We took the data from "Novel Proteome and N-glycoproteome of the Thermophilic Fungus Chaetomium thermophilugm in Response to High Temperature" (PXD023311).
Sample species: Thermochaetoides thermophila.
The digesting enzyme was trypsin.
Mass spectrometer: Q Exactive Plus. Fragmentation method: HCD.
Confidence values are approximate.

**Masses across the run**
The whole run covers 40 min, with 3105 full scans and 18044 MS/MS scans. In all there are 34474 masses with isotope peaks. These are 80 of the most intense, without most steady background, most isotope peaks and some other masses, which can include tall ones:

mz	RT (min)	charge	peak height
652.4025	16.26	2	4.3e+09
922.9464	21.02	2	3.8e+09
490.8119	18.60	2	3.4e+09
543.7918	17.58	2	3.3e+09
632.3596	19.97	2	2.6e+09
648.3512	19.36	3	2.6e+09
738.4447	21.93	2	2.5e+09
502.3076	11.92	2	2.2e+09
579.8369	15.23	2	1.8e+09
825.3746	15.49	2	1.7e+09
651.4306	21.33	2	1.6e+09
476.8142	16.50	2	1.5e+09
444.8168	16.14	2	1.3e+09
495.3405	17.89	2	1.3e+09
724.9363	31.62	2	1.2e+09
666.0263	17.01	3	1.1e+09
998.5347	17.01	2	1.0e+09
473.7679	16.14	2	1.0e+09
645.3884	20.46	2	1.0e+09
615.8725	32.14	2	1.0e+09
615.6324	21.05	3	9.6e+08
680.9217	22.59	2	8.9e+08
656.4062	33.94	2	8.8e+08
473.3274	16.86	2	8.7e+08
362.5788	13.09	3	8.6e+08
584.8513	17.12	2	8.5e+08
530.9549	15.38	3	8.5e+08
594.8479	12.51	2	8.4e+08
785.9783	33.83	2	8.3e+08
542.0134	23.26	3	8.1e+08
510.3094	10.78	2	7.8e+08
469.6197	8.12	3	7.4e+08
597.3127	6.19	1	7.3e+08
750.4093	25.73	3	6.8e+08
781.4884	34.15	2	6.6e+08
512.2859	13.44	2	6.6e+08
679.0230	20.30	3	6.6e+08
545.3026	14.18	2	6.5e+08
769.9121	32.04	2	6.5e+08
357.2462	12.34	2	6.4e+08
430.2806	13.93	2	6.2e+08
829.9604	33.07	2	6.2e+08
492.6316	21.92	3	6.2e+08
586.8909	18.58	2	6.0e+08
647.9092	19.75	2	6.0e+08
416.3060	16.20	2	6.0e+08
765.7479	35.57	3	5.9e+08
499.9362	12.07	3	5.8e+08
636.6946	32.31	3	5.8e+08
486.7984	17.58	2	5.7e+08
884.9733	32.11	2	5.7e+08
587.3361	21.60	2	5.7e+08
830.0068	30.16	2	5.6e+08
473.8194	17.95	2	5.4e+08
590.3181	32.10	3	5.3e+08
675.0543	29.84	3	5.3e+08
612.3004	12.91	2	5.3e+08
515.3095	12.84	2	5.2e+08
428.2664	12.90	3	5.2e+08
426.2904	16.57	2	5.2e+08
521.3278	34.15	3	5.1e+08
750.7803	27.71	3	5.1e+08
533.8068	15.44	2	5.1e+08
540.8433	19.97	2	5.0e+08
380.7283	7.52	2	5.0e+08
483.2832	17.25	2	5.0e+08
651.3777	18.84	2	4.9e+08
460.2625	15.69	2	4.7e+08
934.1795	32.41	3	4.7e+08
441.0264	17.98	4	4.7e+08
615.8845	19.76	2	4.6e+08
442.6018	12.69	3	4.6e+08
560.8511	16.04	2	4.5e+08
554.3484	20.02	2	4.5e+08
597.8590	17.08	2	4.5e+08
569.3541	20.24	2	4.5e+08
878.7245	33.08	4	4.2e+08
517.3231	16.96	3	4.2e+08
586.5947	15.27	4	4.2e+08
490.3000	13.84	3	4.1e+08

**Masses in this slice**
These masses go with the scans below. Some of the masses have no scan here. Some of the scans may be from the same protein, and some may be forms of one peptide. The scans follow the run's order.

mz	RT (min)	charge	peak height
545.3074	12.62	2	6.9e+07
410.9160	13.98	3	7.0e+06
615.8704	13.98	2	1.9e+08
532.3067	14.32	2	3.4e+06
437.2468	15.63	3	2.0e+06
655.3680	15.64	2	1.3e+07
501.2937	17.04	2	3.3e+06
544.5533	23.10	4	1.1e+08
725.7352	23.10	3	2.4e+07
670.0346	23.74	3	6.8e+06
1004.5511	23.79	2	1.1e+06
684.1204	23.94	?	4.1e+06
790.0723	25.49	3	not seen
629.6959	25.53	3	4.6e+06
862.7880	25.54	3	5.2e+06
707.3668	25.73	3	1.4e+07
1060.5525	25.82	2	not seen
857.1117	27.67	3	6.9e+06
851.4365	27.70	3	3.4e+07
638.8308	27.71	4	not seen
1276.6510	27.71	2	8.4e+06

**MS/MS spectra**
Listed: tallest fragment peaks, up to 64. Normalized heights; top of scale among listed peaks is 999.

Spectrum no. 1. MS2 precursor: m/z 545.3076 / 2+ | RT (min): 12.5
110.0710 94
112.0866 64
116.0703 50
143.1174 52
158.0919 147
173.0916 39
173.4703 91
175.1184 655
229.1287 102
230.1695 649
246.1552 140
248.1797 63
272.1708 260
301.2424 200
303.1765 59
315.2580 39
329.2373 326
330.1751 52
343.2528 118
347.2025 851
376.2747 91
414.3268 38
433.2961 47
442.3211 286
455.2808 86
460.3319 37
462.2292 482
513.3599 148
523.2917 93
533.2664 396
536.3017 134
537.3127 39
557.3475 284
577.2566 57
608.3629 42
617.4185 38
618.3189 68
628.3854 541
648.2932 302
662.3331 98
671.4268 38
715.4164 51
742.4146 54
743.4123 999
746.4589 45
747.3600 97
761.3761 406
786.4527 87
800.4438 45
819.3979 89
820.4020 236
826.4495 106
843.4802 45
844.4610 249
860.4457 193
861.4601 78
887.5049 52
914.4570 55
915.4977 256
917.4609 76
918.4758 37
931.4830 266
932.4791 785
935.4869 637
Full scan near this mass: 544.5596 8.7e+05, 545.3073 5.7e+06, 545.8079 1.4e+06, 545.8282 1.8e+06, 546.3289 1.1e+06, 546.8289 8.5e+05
Labelled peaks: imm(R-NH3) 112.0866, y(1)-NH3 158.0919, internal-TA 173.0916, y(1) 175.1184, y(2)-NH3 229.1287, cleaved tag 230.1695, y(2) 246.1552, a(1) 301.2424, b(1) 329.2373, y(3)-NH3 330.1751, y(3) 347.2025, a(2) 414.3268, b(2) 442.3211, y(4) 462.2292, b(3) 513.3599, precursor-H2O 2+ 536.3017, y(5) 577.2566, b(4) 628.3854, y(6) 648.2932, a(5) 715.4164, b(5) 743.4123, y(7) 761.3761, b(6)-H2O 826.4495, b(6) 844.4610, a(7) 887.5049, b(7) 915.4977
Leading candidate: (tmt)-VLADDTAR
Reliability: 0.99

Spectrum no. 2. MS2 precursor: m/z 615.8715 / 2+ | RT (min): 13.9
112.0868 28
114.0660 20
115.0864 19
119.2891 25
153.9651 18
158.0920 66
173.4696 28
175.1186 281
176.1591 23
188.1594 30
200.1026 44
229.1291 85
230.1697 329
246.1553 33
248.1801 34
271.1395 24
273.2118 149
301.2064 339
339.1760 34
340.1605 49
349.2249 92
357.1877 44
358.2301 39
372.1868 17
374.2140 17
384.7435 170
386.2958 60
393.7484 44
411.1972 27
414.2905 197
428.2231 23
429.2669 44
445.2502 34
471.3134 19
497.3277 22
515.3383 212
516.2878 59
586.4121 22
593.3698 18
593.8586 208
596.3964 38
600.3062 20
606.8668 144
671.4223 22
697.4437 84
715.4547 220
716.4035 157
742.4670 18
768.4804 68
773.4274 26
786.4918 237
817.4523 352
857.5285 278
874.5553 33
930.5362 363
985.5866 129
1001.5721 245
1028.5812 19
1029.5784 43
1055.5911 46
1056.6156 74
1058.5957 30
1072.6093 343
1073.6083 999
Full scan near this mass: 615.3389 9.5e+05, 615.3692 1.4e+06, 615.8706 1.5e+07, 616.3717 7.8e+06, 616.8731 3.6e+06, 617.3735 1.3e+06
Labelled peaks: imm(R-NH3) 112.0868, y(1)-NH3 158.0920, y(1) 175.1186, internal-AQ 200.1026, y(2)-NH3 229.1291, cleaved tag 230.1697, y(2) 246.1553, internal-AAQ 271.1395, a(1) 273.2118, b(1) 301.2064, y(3)-NH3 357.1877, internal-TAAQ 372.1868, y(3) 374.2140, a(2) 386.2958, b(2) 414.2905, y(4)-NH3 428.2231, y(4) 445.2502, b(3)-H2O 497.3277, b(3) 515.3383, y(5) 516.2878, b(4)-H2O 596.3964, y(6)-NH3 600.3062, precursor-H2O 2+ 606.8668, b(5)-H2O 697.4437, b(5) 715.4547, y(7) 716.4035, b(6)-H2O 768.4804, b(6) 786.4918, y(8) 817.4523, b(7) 857.5285, y(9) 930.5362, b(8) 985.5866, b(9) 1056.6156
Leading candidate: (tmt)-ALTVTAAQAR
Reliability: 0.99

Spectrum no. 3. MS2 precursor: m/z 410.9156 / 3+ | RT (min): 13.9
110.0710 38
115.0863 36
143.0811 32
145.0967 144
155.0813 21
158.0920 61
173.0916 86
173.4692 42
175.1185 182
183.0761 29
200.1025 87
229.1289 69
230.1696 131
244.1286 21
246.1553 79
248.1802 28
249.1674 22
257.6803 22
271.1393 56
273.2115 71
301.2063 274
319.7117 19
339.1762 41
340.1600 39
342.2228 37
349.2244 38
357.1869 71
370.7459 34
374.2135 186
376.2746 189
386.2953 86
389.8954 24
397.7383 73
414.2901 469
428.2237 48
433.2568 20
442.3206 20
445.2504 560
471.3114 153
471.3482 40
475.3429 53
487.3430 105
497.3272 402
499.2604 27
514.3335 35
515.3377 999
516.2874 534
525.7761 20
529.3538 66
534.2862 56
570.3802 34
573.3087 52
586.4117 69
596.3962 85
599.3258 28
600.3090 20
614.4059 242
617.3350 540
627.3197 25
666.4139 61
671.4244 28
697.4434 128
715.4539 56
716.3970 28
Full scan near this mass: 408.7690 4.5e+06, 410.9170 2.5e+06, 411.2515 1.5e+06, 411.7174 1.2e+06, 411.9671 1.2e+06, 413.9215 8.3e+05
The same neutral mass as scan 2, at another charge and at about the same time. Shared peaks include scan 2's b(3), b(5), y(1), y(2), y(3), y(4), y(5) and y(7).
Labelled peaks: internal-AA-CO 115.0863, internal-AA 143.0811, internal-TA-CO 145.0967, internal-TA-H2O 155.0813, y(1)-NH3 158.0920, internal-TA 173.0916, y(1) 175.1185, internal-AQ 200.1025, y(2)-NH3 229.1289, cleaved tag 230.1696, internal-TAA 244.1286, y(2) 246.1553, internal-AAQ 271.1393, a(1) 273.2115, b(1) 301.2063, y(3)-NH3 357.1869, y(3) 374.2135, a(2) 386.2953, b(2) 414.2901, y(4)-NH3 428.2237, y(4) 445.2504, a(3) 487.3430, b(3)-H2O 497.3272, y(5)-NH3 499.2604, b(3) 515.3377, y(5) 516.2874, a(4) 586.4117, b(4)-H2O 596.3962, y(6)-H2O 599.3258, y(6)-NH3 600.3090, b(4) 614.4059, y(6) 617.3350, b(5)-H2O 697.4434, b(5) 715.4539, y(7) 716.3970
Leading candidate: (tmt)-ALTVTAAQAR
Reliability: 0.99

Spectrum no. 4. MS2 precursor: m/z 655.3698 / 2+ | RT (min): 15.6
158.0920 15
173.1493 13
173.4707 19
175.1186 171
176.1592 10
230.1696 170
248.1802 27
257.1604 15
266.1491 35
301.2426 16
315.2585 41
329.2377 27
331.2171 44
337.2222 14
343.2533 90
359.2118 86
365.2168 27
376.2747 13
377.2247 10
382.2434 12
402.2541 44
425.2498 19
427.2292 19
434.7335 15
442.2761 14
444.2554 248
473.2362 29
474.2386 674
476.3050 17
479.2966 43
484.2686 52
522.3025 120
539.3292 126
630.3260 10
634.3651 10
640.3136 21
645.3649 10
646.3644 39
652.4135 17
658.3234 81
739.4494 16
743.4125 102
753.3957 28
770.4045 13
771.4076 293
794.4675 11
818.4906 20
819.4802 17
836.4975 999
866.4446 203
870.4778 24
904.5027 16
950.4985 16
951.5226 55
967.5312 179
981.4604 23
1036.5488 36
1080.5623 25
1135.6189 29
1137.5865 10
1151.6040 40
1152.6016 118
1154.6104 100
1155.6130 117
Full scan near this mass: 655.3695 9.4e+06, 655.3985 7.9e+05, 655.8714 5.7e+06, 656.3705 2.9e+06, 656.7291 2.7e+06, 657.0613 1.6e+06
Labelled peaks: y(1)-NH3 158.0920, y(1) 175.1186, cleaved tag 230.1696, y(2)-NH3 257.1604, internal-PPA 266.1491, a(1) 331.2171, b(1) 359.2118, internal-PPAV 365.2168, y(4)-NH3 425.2498, y(4) 442.2761, b(2) 474.2386, y(5)-NH3 522.3025, y(5) 539.3292, a(4) 630.3260, b(4)-H2O 640.3136, precursor-H2O 2+ 646.3644, y(6) 652.4135, b(4) 658.3234, y(7) 739.4494, a(5) 743.4125, b(5)-H2O 753.3957, b(5) 771.4076, y(8)-H2O 818.4906, y(8) 836.4975, y(9) 951.5226, b(8) 1036.5488, b(9) 1135.6189
Leading candidate: (tmt)-EDPSLPPAVR
Reliability: 0.99

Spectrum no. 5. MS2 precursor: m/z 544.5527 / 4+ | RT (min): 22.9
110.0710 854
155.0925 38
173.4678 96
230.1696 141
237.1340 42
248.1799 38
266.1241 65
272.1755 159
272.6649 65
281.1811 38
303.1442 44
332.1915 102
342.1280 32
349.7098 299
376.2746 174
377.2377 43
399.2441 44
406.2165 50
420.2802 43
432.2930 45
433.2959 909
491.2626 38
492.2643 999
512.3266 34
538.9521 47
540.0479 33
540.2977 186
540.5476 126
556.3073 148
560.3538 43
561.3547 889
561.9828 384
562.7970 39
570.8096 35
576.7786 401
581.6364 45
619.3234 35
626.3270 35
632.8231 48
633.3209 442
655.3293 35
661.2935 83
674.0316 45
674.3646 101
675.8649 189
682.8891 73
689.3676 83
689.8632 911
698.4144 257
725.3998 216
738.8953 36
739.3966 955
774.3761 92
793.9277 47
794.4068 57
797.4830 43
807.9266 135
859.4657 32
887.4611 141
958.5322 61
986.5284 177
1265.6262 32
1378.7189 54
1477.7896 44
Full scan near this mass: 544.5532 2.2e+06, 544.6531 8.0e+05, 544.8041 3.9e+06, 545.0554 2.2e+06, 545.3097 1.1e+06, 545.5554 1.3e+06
Labelled peaks: imm(H) 110.0710, cleaved tag 230.1696, internal-VH 237.1340, internal-HQ 266.1241, y(3)-NH3 2+ 272.6649, y(3) 2+ 281.1811, internal-PED 342.1280, y(4) 2+ 349.7098, y(1) 376.2746, b(1) 377.2377, y(5) 2+ 399.2441, b(4) 2+ 406.2165, y(2) 433.2959, b(2) 492.2643, y(7) 2+ 512.3266, b(11) 3+ 538.9521, precursor-H2O 4+ 540.0479, precursor-NH3 4+ 540.2977, precursor-NH3 4+ iso1 540.5476, y(3) 561.3547, y(12) 3+ 561.9828, b(7) 2+ 576.7786, b(12) 3+ 581.6364, b(8) 2+ 633.3209, b(3) 655.3293, y(10) 2+ 682.8891, b(9) 2+ 689.8632, y(4) 698.4144, b(10) 2+ 739.3966, b(4)-NH3 794.4068, y(5) 797.4830, b(11) 2+ 807.9266, b(8) 1265.6262, b(9) 1378.7189, b(10) 1477.7896
Leading candidate: (tmt)-FDYRPEDLIVHQGK(tmt)
Reliability: 0.99

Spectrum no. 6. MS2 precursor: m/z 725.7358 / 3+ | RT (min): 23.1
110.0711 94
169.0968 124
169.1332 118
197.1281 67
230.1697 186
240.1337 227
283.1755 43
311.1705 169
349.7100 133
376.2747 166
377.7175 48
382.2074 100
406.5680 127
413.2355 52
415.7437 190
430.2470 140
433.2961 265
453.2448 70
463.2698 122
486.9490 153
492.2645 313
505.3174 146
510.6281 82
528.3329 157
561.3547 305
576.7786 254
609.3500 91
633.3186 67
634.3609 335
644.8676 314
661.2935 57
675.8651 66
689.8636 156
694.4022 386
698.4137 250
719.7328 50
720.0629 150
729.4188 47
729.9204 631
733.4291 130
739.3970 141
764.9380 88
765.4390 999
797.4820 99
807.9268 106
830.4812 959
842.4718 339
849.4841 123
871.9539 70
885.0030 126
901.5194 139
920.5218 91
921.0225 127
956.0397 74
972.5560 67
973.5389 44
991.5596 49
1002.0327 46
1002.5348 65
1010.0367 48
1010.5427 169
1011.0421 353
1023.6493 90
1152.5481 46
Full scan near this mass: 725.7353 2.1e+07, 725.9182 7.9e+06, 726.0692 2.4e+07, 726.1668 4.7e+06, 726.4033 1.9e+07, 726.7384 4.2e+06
The same neutral mass as scan 5, in a different charge state and at about the same time. The peaks in common include scan 5's b(10) 2+, b(11) 2+, y(1), y(2), y(3), y(4), y(4) 2+ and y(5).
Labelled peaks: imm(H) 110.0711, cleaved tag 230.1697, y(4) 2+ 349.7100, y(1) 376.2747, y(2) 433.2961, b(2) 492.2645, y(3) 561.3547, b(7) 2+ 576.7786, b(8) 2+ 633.3186, y(9) 2+ 634.3609, b(9) 2+ 689.8636, y(4) 698.4137, precursor-H2O 3+ 719.7328, precursor-NH3 3+ 720.0629, b(10) 2+ 739.3970, y(5) 797.4820, b(11) 2+ 807.9268, y(12) 2+ 842.4718, b(12) 2+ 871.9539, y(7) 1023.6493, b(7) 1152.5481
Leading candidate: (tmt)-FDYRPEDLIVHQGK(tmt)
Reliability: 0.99

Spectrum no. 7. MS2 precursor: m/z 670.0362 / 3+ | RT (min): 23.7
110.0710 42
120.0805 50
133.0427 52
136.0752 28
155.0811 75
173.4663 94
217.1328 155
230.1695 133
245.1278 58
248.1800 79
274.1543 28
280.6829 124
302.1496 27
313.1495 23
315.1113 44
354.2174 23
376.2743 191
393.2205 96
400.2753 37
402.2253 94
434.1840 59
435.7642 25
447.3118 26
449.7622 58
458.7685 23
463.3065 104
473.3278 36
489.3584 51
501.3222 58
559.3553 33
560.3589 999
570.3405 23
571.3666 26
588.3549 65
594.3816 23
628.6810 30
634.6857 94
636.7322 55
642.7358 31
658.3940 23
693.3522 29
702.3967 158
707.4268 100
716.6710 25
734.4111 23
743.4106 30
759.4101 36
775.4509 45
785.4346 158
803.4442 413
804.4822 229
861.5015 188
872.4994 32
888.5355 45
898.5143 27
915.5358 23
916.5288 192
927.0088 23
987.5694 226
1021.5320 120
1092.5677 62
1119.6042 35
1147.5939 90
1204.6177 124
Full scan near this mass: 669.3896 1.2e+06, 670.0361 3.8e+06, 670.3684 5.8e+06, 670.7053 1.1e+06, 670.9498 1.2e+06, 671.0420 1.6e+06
Labelled peaks: imm(F) 120.0805, imm(C(cam)) 133.0427, internal-GP 155.0811, internal-PF-CO 217.1328, cleaved tag 230.1695, internal-PF 245.1278, y(3) 2+ 280.6829, internal-GPF 302.1496, internal-C(cam)GP 315.1113, y(4) 2+ 354.2174, y(1) 376.2743, b(2) 400.2753, y(2) 463.3065, a(3) 473.3278, b(3) 501.3222, y(3) 560.3589, b(4)-H2O 570.3405, b(4) 588.3549, b(5) 702.3967, y(4) 707.4268, a(6) 775.4509, b(6)-H2O 785.4346, b(6) 803.4442, y(5) 804.4822, y(6) 861.5015, a(7) 888.5355, b(7)-H2O 898.5143, b(7) 916.5288, b(8) 987.5694, y(7) 1021.5320, y(8) 1092.5677, a(9) 1119.6042, b(9) 1147.5939, b(10) 1204.6177
Leading candidate: (tmt)-GITSNTLAC(cam)GPFPSK(tmt)
Reliability: 0.99

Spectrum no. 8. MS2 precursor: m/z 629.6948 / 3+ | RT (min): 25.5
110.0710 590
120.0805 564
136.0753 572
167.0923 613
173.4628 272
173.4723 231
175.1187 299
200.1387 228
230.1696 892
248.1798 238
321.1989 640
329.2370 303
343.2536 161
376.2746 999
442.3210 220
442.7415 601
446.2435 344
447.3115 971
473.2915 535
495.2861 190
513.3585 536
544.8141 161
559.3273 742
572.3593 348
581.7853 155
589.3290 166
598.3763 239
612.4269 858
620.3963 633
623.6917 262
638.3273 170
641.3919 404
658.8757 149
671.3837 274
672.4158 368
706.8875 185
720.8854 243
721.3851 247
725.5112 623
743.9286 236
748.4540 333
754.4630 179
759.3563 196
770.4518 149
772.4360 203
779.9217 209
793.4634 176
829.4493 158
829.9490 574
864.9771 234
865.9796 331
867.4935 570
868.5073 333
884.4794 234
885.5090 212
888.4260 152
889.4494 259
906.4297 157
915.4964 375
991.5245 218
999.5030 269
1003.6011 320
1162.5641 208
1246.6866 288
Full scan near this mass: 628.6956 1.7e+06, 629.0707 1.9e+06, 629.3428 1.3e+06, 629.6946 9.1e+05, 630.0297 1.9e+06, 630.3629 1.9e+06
Labelled peaks: imm(H) 110.0710, imm(Y) 136.0753, cleaved tag 230.1696, y(3) 2+ 321.1989, b(1) 329.2370, y(1) 376.2746, b(2) 442.3210, y(6) 2+ 442.7415, y(2) 447.3115, b(3) 513.3585, y(8) 2+ 581.7853, b(4) 612.4269, precursor-H2O 3+ 623.6917, y(9) 2+ 638.3273, y(3) 641.3919, b(11) 2+ 720.8854, b(11) 2+ iso1 721.3851, b(5) 725.5112, y(12) 2+ 779.9217, y(6) 884.4794, y(7) 999.5030, b(7) 1003.6011, y(8) 1162.5641, b(10) 1246.6866
Leading candidate: (tmt)-VLAVLYDGGEH(cam)AK(tmt)
Reliability: 0.90

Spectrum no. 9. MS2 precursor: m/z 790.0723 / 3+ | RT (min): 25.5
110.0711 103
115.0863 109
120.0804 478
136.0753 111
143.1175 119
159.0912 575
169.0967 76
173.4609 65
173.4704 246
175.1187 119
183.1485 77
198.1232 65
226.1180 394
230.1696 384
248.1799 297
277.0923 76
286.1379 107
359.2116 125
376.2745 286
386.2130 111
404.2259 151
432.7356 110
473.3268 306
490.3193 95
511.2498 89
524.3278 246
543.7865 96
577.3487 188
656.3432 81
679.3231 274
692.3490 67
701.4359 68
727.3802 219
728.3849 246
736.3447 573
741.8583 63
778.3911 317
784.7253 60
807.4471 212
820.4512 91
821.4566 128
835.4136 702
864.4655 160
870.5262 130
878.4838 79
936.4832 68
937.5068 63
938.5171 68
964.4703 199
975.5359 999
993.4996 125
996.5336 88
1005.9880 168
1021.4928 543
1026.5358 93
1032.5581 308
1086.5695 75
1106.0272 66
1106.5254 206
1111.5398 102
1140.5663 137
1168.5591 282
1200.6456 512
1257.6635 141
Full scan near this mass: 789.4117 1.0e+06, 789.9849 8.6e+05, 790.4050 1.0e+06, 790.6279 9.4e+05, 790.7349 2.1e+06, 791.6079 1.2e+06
Labelled peaks: imm(H) 110.0711, imm(F) 120.0804, imm(Y) 136.0753, imm(W) 159.0912, internal-PA 169.0967, y(1) 175.1187, internal-PQ-CO 198.1232, internal-PQ 226.1180, cleaved tag 230.1696, y(7) 2+ 404.2259, y(4) 524.3278, y(10)-NH3 2+ 543.7865, b(5) 736.3447, y(7) 807.4471, b(6) 835.4136, y(8) 878.4838, y(9) 975.5359, a(7) 993.4996, b(7) 1021.4928, y(10)-NH3 1086.5695, a(8) 1140.5663, b(8) 1168.5591, y(11) 1200.6456
Leading candidate: (tmt)-GYGGD(cam)VWFPQPAPADHVLR
Reliability: 0.70
Close rivals: something else 0.30

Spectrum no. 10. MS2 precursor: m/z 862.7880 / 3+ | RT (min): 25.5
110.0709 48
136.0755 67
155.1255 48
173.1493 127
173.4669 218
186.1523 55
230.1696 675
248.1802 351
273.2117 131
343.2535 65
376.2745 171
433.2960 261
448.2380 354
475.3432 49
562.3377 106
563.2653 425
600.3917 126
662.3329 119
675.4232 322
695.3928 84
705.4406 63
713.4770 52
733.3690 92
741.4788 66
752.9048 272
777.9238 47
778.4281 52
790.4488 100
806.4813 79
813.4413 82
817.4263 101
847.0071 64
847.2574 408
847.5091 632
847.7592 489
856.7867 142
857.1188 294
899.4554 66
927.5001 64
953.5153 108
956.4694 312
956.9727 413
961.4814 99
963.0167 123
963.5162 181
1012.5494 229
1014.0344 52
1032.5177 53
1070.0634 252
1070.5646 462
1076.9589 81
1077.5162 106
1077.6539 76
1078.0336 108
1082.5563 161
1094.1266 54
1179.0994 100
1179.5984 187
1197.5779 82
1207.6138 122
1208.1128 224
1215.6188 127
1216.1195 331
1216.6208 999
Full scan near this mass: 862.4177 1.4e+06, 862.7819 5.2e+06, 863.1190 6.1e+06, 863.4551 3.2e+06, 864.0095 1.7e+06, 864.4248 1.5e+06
Labelled peaks: imm(Y) 136.0755, cleaved tag 230.1696, y(1) 376.2745, y(2) 433.2960, b(1) 448.2380, y(3) 562.3377, b(2) 563.2653, b(3) 662.3329, y(4) 675.4232, b(8) 2+ 695.3928, b(4) 733.3690, b(9) 2+ 752.9048, y(9) 2+ 777.9238, y(9) 2+ iso1 778.4281, y(5) 790.4488, y(10) 2+ 813.4413, b(10) 2+ 817.4263, precursor-H2O 3+ 856.7867, precursor-NH3 3+ 857.1188, y(12) 2+ 927.5001, y(6) 953.5153, b(12) 2+ 956.4694, b(12) 2+ iso1 956.9727, b(6) 961.4814, y(13) 2+ 963.0167, y(13) 2+ iso1 963.5162, y(14) 2+ 1012.5494, b(7) 1032.5177, y(15) 2+ 1070.0634, y(15) 2+ iso1 1070.5646, y(7) 1082.5563, y(8) 1197.5779
Leading candidate: (tmt)-W(diox)DVAEVAK(tmt)DEYDLEGK(tmt)
Reliability: 0.90

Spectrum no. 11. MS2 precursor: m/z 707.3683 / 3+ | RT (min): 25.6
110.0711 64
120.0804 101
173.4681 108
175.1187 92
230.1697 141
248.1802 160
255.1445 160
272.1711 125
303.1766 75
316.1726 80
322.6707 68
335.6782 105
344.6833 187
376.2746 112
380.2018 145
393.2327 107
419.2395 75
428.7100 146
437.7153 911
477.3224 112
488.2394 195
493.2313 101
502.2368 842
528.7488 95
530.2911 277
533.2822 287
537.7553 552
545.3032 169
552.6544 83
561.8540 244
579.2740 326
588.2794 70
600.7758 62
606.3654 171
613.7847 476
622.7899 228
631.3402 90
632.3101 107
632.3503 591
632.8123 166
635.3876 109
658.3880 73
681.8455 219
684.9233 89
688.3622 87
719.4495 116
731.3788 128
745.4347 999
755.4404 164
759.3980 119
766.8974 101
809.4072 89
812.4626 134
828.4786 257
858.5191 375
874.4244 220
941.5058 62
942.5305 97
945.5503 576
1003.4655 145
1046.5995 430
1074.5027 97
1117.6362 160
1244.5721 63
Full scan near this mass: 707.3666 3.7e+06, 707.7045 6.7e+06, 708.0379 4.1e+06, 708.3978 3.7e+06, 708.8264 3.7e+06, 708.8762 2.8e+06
Labelled peaks: imm(H) 110.0711, imm(F) 120.0804, y(1) 175.1187, cleaved tag 230.1697, y(2)-NH3 255.1445, y(2) 272.1711, b(3) 2+ 316.1726, b(4)-H2O 2+ 335.6782, b(4) 2+ 344.6833, b(5) 2+ 380.2018, b(1) 393.2327, y(3) 419.2395, b(6)-H2O 2+ 428.7100, b(6) 2+ 437.7153, b(7)-H2O 2+ 493.2313, b(7) 2+ 502.2368, b(8)-H2O 2+ 528.7488, b(2) 530.2911, y(4) 533.2822, b(8) 2+ 537.7553, b(9)-H2O 2+ 579.2740, b(9) 2+ 588.2794, b(10)-H2O 2+ 622.7899, b(3) 631.3402, y(5) 632.3503, b(4) 688.3622, y(6) 745.4347, b(5) 759.3980, y(7) 858.5191, b(6) 874.4244, y(8) 945.5503, b(7) 1003.4655, y(9) 1046.5995, b(8) 1074.5027, y(10) 1117.6362, b(10)-H2O 1244.5721
Leading candidate: (tmt)-YHTGADEATSIIVNFPR
Reliability: 0.99

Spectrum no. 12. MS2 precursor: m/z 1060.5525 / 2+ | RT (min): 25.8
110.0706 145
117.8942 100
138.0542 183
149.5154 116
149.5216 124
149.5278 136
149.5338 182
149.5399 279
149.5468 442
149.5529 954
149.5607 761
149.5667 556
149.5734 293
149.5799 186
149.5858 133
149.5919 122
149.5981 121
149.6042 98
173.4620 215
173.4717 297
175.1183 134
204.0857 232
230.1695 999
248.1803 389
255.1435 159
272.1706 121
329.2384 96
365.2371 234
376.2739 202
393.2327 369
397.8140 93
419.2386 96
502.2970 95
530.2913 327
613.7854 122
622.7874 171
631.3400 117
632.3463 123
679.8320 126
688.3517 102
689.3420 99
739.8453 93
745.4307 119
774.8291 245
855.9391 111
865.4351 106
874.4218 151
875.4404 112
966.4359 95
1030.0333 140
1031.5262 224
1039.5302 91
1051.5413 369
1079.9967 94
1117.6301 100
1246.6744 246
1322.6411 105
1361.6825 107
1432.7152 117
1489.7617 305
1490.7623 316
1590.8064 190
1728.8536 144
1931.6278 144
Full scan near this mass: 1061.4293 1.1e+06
The same neutral mass as scan 11, at another charge and at about the same time. Recurring here: scan 11's b(4), b(6), y(1), y(2), y(3), y(5), y(6) and y(10).
Labelled peaks: imm(H) 110.0706, y(1) 175.1183, cleaved tag 230.1695, y(2)-NH3 255.1435, y(2) 272.1706, a(1) 365.2371, b(1) 393.2327, y(3) 419.2386, a(2) 502.2970, b(2) 530.2913, b(10)-H2O 2+ 622.7874, b(3) 631.3400, y(5) 632.3463, b(4) 688.3517, y(6) 745.4307, b(6) 874.4218, precursor-H2O 2+ 1051.5413, y(10) 1117.6301, y(11) 1246.6744, y(14) 1489.7617, y(14) iso1 1490.7623, y(15) 1590.8064
Leading candidate: (tmt)-YHTGADEATSIIVNFPR
Reliability: 0.99

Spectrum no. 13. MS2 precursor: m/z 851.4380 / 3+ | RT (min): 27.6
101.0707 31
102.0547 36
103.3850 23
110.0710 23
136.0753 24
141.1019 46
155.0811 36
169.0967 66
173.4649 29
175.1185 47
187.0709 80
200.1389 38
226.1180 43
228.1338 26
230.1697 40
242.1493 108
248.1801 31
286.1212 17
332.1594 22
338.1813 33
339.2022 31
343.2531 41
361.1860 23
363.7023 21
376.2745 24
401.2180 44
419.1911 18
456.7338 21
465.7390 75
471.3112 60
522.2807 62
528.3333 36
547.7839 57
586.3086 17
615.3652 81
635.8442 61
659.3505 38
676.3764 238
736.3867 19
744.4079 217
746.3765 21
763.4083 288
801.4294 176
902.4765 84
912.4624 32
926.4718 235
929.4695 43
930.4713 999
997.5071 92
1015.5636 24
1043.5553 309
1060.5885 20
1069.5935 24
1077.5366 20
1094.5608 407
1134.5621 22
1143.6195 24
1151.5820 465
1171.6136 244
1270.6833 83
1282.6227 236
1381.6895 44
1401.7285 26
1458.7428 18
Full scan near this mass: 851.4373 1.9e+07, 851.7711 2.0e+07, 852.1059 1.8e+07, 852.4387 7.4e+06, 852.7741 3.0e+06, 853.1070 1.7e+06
Labelled peaks: imm(Q) 101.0707, imm(E) 102.0547, imm(Y) 136.0753, internal-PA-CO 141.1019, internal-GP 155.0811, internal-PA 169.0967, y(1) 175.1185, internal-EG 187.0709, internal-QV-CO 200.1389, internal-GPA 226.1180, internal-QV 228.1338, cleaved tag 230.1697, internal-IQ 242.1493, internal-MGP 286.1212, internal-PAY 332.1594, y(2) 338.1813, internal-PLQ 339.2022, b(1) 343.2531, internal-PAYS 419.1911, b(2) 471.3112, b(3) 528.3333, y(9) 2+ 547.7839, b(4) 615.3652, y(5)-NH3 659.3505, y(5) 676.3764, b(5) 744.4079, y(6)-NH3 746.3765, y(6) 763.4083, b(6) 801.4294, a(7) 902.4765, b(7)-H2O 912.4624, y(7) 926.4718, b(7) 930.4713, y(8) 997.5071, a(8) 1015.5636, b(8) 1043.5553, y(9)-NH3 1077.5366, y(9) 1094.5608, y(10)-NH3 1134.5621, a(9) 1143.6195, y(10) 1151.5820, b(9) 1171.6136, b(10) 1270.6833, y(11) 1282.6227, y(12) 1381.6895, b(11) 1401.7285, b(12) 1458.7428
Leading candidate: (tmt)-IQGSEGEIQVMGPAYSPLQYR
Reliability: 0.99

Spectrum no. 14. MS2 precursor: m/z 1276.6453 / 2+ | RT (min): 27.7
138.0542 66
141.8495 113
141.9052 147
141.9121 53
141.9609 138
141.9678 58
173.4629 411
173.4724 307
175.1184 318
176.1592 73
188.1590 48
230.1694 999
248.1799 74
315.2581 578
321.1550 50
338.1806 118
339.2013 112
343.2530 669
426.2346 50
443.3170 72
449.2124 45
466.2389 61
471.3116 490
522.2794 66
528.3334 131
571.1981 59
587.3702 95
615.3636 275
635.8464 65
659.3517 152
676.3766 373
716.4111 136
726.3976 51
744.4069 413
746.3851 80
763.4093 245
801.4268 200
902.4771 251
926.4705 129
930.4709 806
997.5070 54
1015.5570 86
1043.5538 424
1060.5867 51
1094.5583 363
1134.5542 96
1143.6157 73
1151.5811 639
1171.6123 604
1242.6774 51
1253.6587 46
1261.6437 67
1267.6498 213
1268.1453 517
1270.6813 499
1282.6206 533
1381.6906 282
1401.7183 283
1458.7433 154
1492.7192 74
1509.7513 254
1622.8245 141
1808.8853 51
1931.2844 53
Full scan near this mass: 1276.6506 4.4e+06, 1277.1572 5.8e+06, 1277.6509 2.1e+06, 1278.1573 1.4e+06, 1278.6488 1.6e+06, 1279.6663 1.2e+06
Same neutral mass as scan 13, in a different charge state and at about the same time. Shared peaks include that scan's y(5), y(6), y(7), y(8), y(9), y(10), y(11) and y(12).
Labelled peaks: y(1) 175.1184, cleaved tag 230.1694, a(1) 315.2581, y(2)-NH3 321.1550, y(2) 338.1806, internal-PLQ 339.2013, b(1) 343.2530, internal-SPLQ 426.2346, a(2) 443.3170, y(3)-NH3 449.2124, y(3) 466.2389, b(2) 471.3116, b(3) 528.3334, a(4) 587.3702, b(4) 615.3636, y(5)-NH3 659.3517, y(5) 676.3766, a(5) 716.4111, b(5)-H2O 726.3976, b(5) 744.4069, y(6)-NH3 746.3851, y(6) 763.4093, b(6) 801.4268, a(7) 902.4771, y(7) 926.4705, b(7) 930.4709, y(8) 997.5070, a(8) 1015.5570, b(8) 1043.5538, y(9) 1094.5583, y(10)-NH3 1134.5542, a(9) 1143.6157, y(10) 1151.5811, b(9) 1171.6123, a(10) 1242.6774, b(10)-NH3 1253.6587, precursor-H2O 2+ 1267.6498, precursor-NH3 2+ 1268.1453, b(10) 1270.6813, y(11) 1282.6206, y(12) 1381.6906, b(11) 1401.7183, b(12) 1458.7433, y(13)-NH3 1492.7192, y(13) 1509.7513, y(14) 1622.8245, y(16) 1808.8853
Leading candidate: (tmt)-IQGSEGEIQVMGPAYSPLQYR
Reliability: 0.90

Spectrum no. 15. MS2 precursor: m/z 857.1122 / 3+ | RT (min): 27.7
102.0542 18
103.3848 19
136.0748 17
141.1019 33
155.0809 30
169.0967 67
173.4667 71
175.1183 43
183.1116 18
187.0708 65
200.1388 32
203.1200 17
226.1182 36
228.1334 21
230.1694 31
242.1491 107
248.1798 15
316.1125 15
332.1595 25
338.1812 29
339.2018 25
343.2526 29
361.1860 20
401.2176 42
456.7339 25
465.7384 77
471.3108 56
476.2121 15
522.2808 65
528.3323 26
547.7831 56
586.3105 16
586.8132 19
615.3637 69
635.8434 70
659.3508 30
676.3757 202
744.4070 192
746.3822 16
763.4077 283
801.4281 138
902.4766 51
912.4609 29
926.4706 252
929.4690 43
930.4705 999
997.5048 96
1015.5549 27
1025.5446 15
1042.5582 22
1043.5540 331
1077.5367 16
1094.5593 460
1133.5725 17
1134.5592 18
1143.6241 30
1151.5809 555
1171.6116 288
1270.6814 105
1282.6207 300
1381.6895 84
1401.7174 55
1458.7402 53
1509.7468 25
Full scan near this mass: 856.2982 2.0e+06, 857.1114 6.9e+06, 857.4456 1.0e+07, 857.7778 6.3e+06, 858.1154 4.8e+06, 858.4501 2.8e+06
Labelled peaks: imm(E) 102.0542, imm(Y) 136.0748, internal-PA-CO 141.1019, internal-GP 155.0809, internal-PA 169.0967, y(1) 175.1183, internal-EG 187.0708, internal-QV-CO 200.1388, internal-GPA 226.1182, internal-QV 228.1334, cleaved tag 230.1694, internal-IQ 242.1491, internal-EGE 316.1125, internal-PAY 332.1595, y(2) 338.1812, internal-PLQ 339.2018, b(1) 343.2526, b(2) 471.3108, b(3) 528.3323, y(9) 2+ 547.7831, b(4) 615.3637, y(5)-NH3 659.3508, y(5) 676.3757, b(5) 744.4070, y(6)-NH3 746.3822, y(6) 763.4077, b(6) 801.4281, a(7) 902.4766, b(7)-H2O 912.4609, y(7) 926.4706, b(7) 930.4705, y(8) 997.5048, a(8) 1015.5549, b(8)-H2O 1025.5446, b(8) 1043.5540, y(9)-NH3 1077.5367, y(9) 1094.5593, y(10)-H2O 1133.5725, y(10)-NH3 1134.5592, a(9) 1143.6241, y(10) 1151.5809, b(9) 1171.6116, b(10) 1270.6814
Leading candidate: (tmt)-IQGSEGEIQVM(ox)GPAYSPLQYR as its M+1 isotope
Reliability: 0.90

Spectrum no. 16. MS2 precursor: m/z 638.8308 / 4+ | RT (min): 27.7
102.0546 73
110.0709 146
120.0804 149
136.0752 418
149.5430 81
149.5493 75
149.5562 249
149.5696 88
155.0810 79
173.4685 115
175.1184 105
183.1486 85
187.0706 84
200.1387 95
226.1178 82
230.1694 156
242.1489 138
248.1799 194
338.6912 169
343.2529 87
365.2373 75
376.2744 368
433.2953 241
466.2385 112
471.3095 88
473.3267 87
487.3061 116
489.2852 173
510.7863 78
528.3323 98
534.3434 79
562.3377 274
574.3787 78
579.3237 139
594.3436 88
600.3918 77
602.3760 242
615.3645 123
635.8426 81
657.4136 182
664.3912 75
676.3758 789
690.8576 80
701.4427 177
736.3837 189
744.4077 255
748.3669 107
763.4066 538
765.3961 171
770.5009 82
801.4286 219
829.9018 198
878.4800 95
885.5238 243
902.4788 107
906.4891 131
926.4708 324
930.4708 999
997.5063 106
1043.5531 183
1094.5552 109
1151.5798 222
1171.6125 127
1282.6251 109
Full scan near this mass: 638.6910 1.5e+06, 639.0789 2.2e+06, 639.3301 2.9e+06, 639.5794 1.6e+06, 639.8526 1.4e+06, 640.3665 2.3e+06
The same neutral mass as scan 13, in a different charge state and at about the same time. Shared peaks include scan 13's y(1), y(5), y(6), y(7), y(8), y(9), y(10) and y(11).
Labelled peaks: imm(E) 102.0546, imm(Y) 136.0752, internal-GP 155.0810, y(1) 175.1184, internal-EG 187.0706, internal-GPA 226.1178, cleaved tag 230.1694, internal-IQ 242.1489, y(5) 2+ 338.6912, b(1) 343.2529, y(3) 466.2385, b(2) 471.3095, b(3) 528.3323, y(4) 579.3237, b(4) 615.3645, y(5) 676.3758, b(5) 744.4077, y(6) 763.4066, b(6) 801.4286, a(7) 902.4788, y(7) 926.4708, b(7) 930.4708, y(8) 997.5063, b(8) 1043.5531, y(9) 1094.5552, y(10) 1151.5798, b(9) 1171.6125, y(11) 1282.6251
Leading candidate: (tmt)-IQGSEGEIQVMGPAYSPLQYR
Reliability: 0.99

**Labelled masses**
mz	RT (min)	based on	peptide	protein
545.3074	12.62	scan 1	(tmt)-VLADDTAR	asparagine--tRNA ligase (G0SHG6)
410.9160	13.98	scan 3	(tmt)-ALTVTAAQAR	D-xylose 1-dehydrogenase (NADP(+), D-xylono-1,5-lactone-forming) (G0S017)
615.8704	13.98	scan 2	(tmt)-ALTVTAAQAR	D-xylose 1-dehydrogenase (NADP(+), D-xylono-1,5-lactone-forming) (G0S017)
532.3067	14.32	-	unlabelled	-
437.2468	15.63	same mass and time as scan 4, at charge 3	(tmt)-EDPSLPPAVR	asparagine--tRNA ligase (G0SHG6)
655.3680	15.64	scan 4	(tmt)-EDPSLPPAVR	asparagine--tRNA ligase (G0SHG6)
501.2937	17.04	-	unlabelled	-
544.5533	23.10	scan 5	(tmt)-FDYRPEDLIVHQGK(tmt)	FDH
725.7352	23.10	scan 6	(tmt)-FDYRPEDLIVHQGK(tmt)	FDH
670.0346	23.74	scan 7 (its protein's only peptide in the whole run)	(tmt)-GITSNTLAC(cam)GPFPSK(tmt)	Reductase-like protein (G0SDF3) (rests on one peptide)
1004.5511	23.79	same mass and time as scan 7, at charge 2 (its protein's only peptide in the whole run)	(tmt)-GITSNTLAC(cam)GPFPSK(tmt)	Reductase-like protein (G0SDF3) (rests on one peptide)
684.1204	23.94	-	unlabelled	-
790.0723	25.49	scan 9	(tmt)-GYGGD(cam)VWFPQPAPADHVLR (uncertain)	FDH, if the peptide is right
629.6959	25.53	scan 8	(tmt)-VLAVLYDGGEH(cam)AK(tmt)	FDH
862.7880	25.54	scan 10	(tmt)-W(diox)DVAEVAK(tmt)DEYDLEGK(tmt)	FDH
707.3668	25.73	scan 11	(tmt)-YHTGADEATSIIVNFPR	D-xylose 1-dehydrogenase (NADP(+), D-xylono-1,5-lactone-forming) (G0S017)
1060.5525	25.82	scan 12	(tmt)-YHTGADEATSIIVNFPR	D-xylose 1-dehydrogenase (NADP(+), D-xylono-1,5-lactone-forming) (G0S017)
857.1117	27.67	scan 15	(tmt)-IQGSEGEIQVM(ox)GPAYSPLQYR as its M+1 isotope	D-xylose 1-dehydrogenase (NADP(+), D-xylono-1,5-lactone-forming) (G0S017)
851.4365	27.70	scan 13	(tmt)-IQGSEGEIQVMGPAYSPLQYR	D-xylose 1-dehydrogenase (NADP(+), D-xylono-1,5-lactone-forming) (G0S017)
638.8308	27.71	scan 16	(tmt)-IQGSEGEIQVMGPAYSPLQYR	D-xylose 1-dehydrogenase (NADP(+), D-xylono-1,5-lactone-forming) (G0S017)
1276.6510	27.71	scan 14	(tmt)-IQGSEGEIQVMGPAYSPLQYR	D-xylose 1-dehydrogenase (NADP(+), D-xylono-1,5-lactone-forming) (G0S017)

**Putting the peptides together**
- Scans 1 and 4: 2 peptides of asparagine--tRNA ligase (CTHT_0069950, G0SHG6, Chaetomium thermophilum). These scans cover residues 130-139 and 401-408 of its 587 residues.
- Scans 2, 3, 11, 12, 13, 14, 15 and 16: 3 peptides of D-xylose 1-dehydrogenase (NADP(+), D-xylono-1,5-lactone-forming) (CTHT_0008410, G0S017, Chaetomium thermophilum). These scans cover residues 112-121, 233-249 and 278-298 of its 391 residues.
- Scans 5, 6, 8 and 10: 3 peptides of Formate dehydrogenase (FDH, G0SGU4, Chaetomium thermophilum). These scans cover residues 4-16, 151-166 and 340-353 of its 370 residues. Scan 9 may belong here too.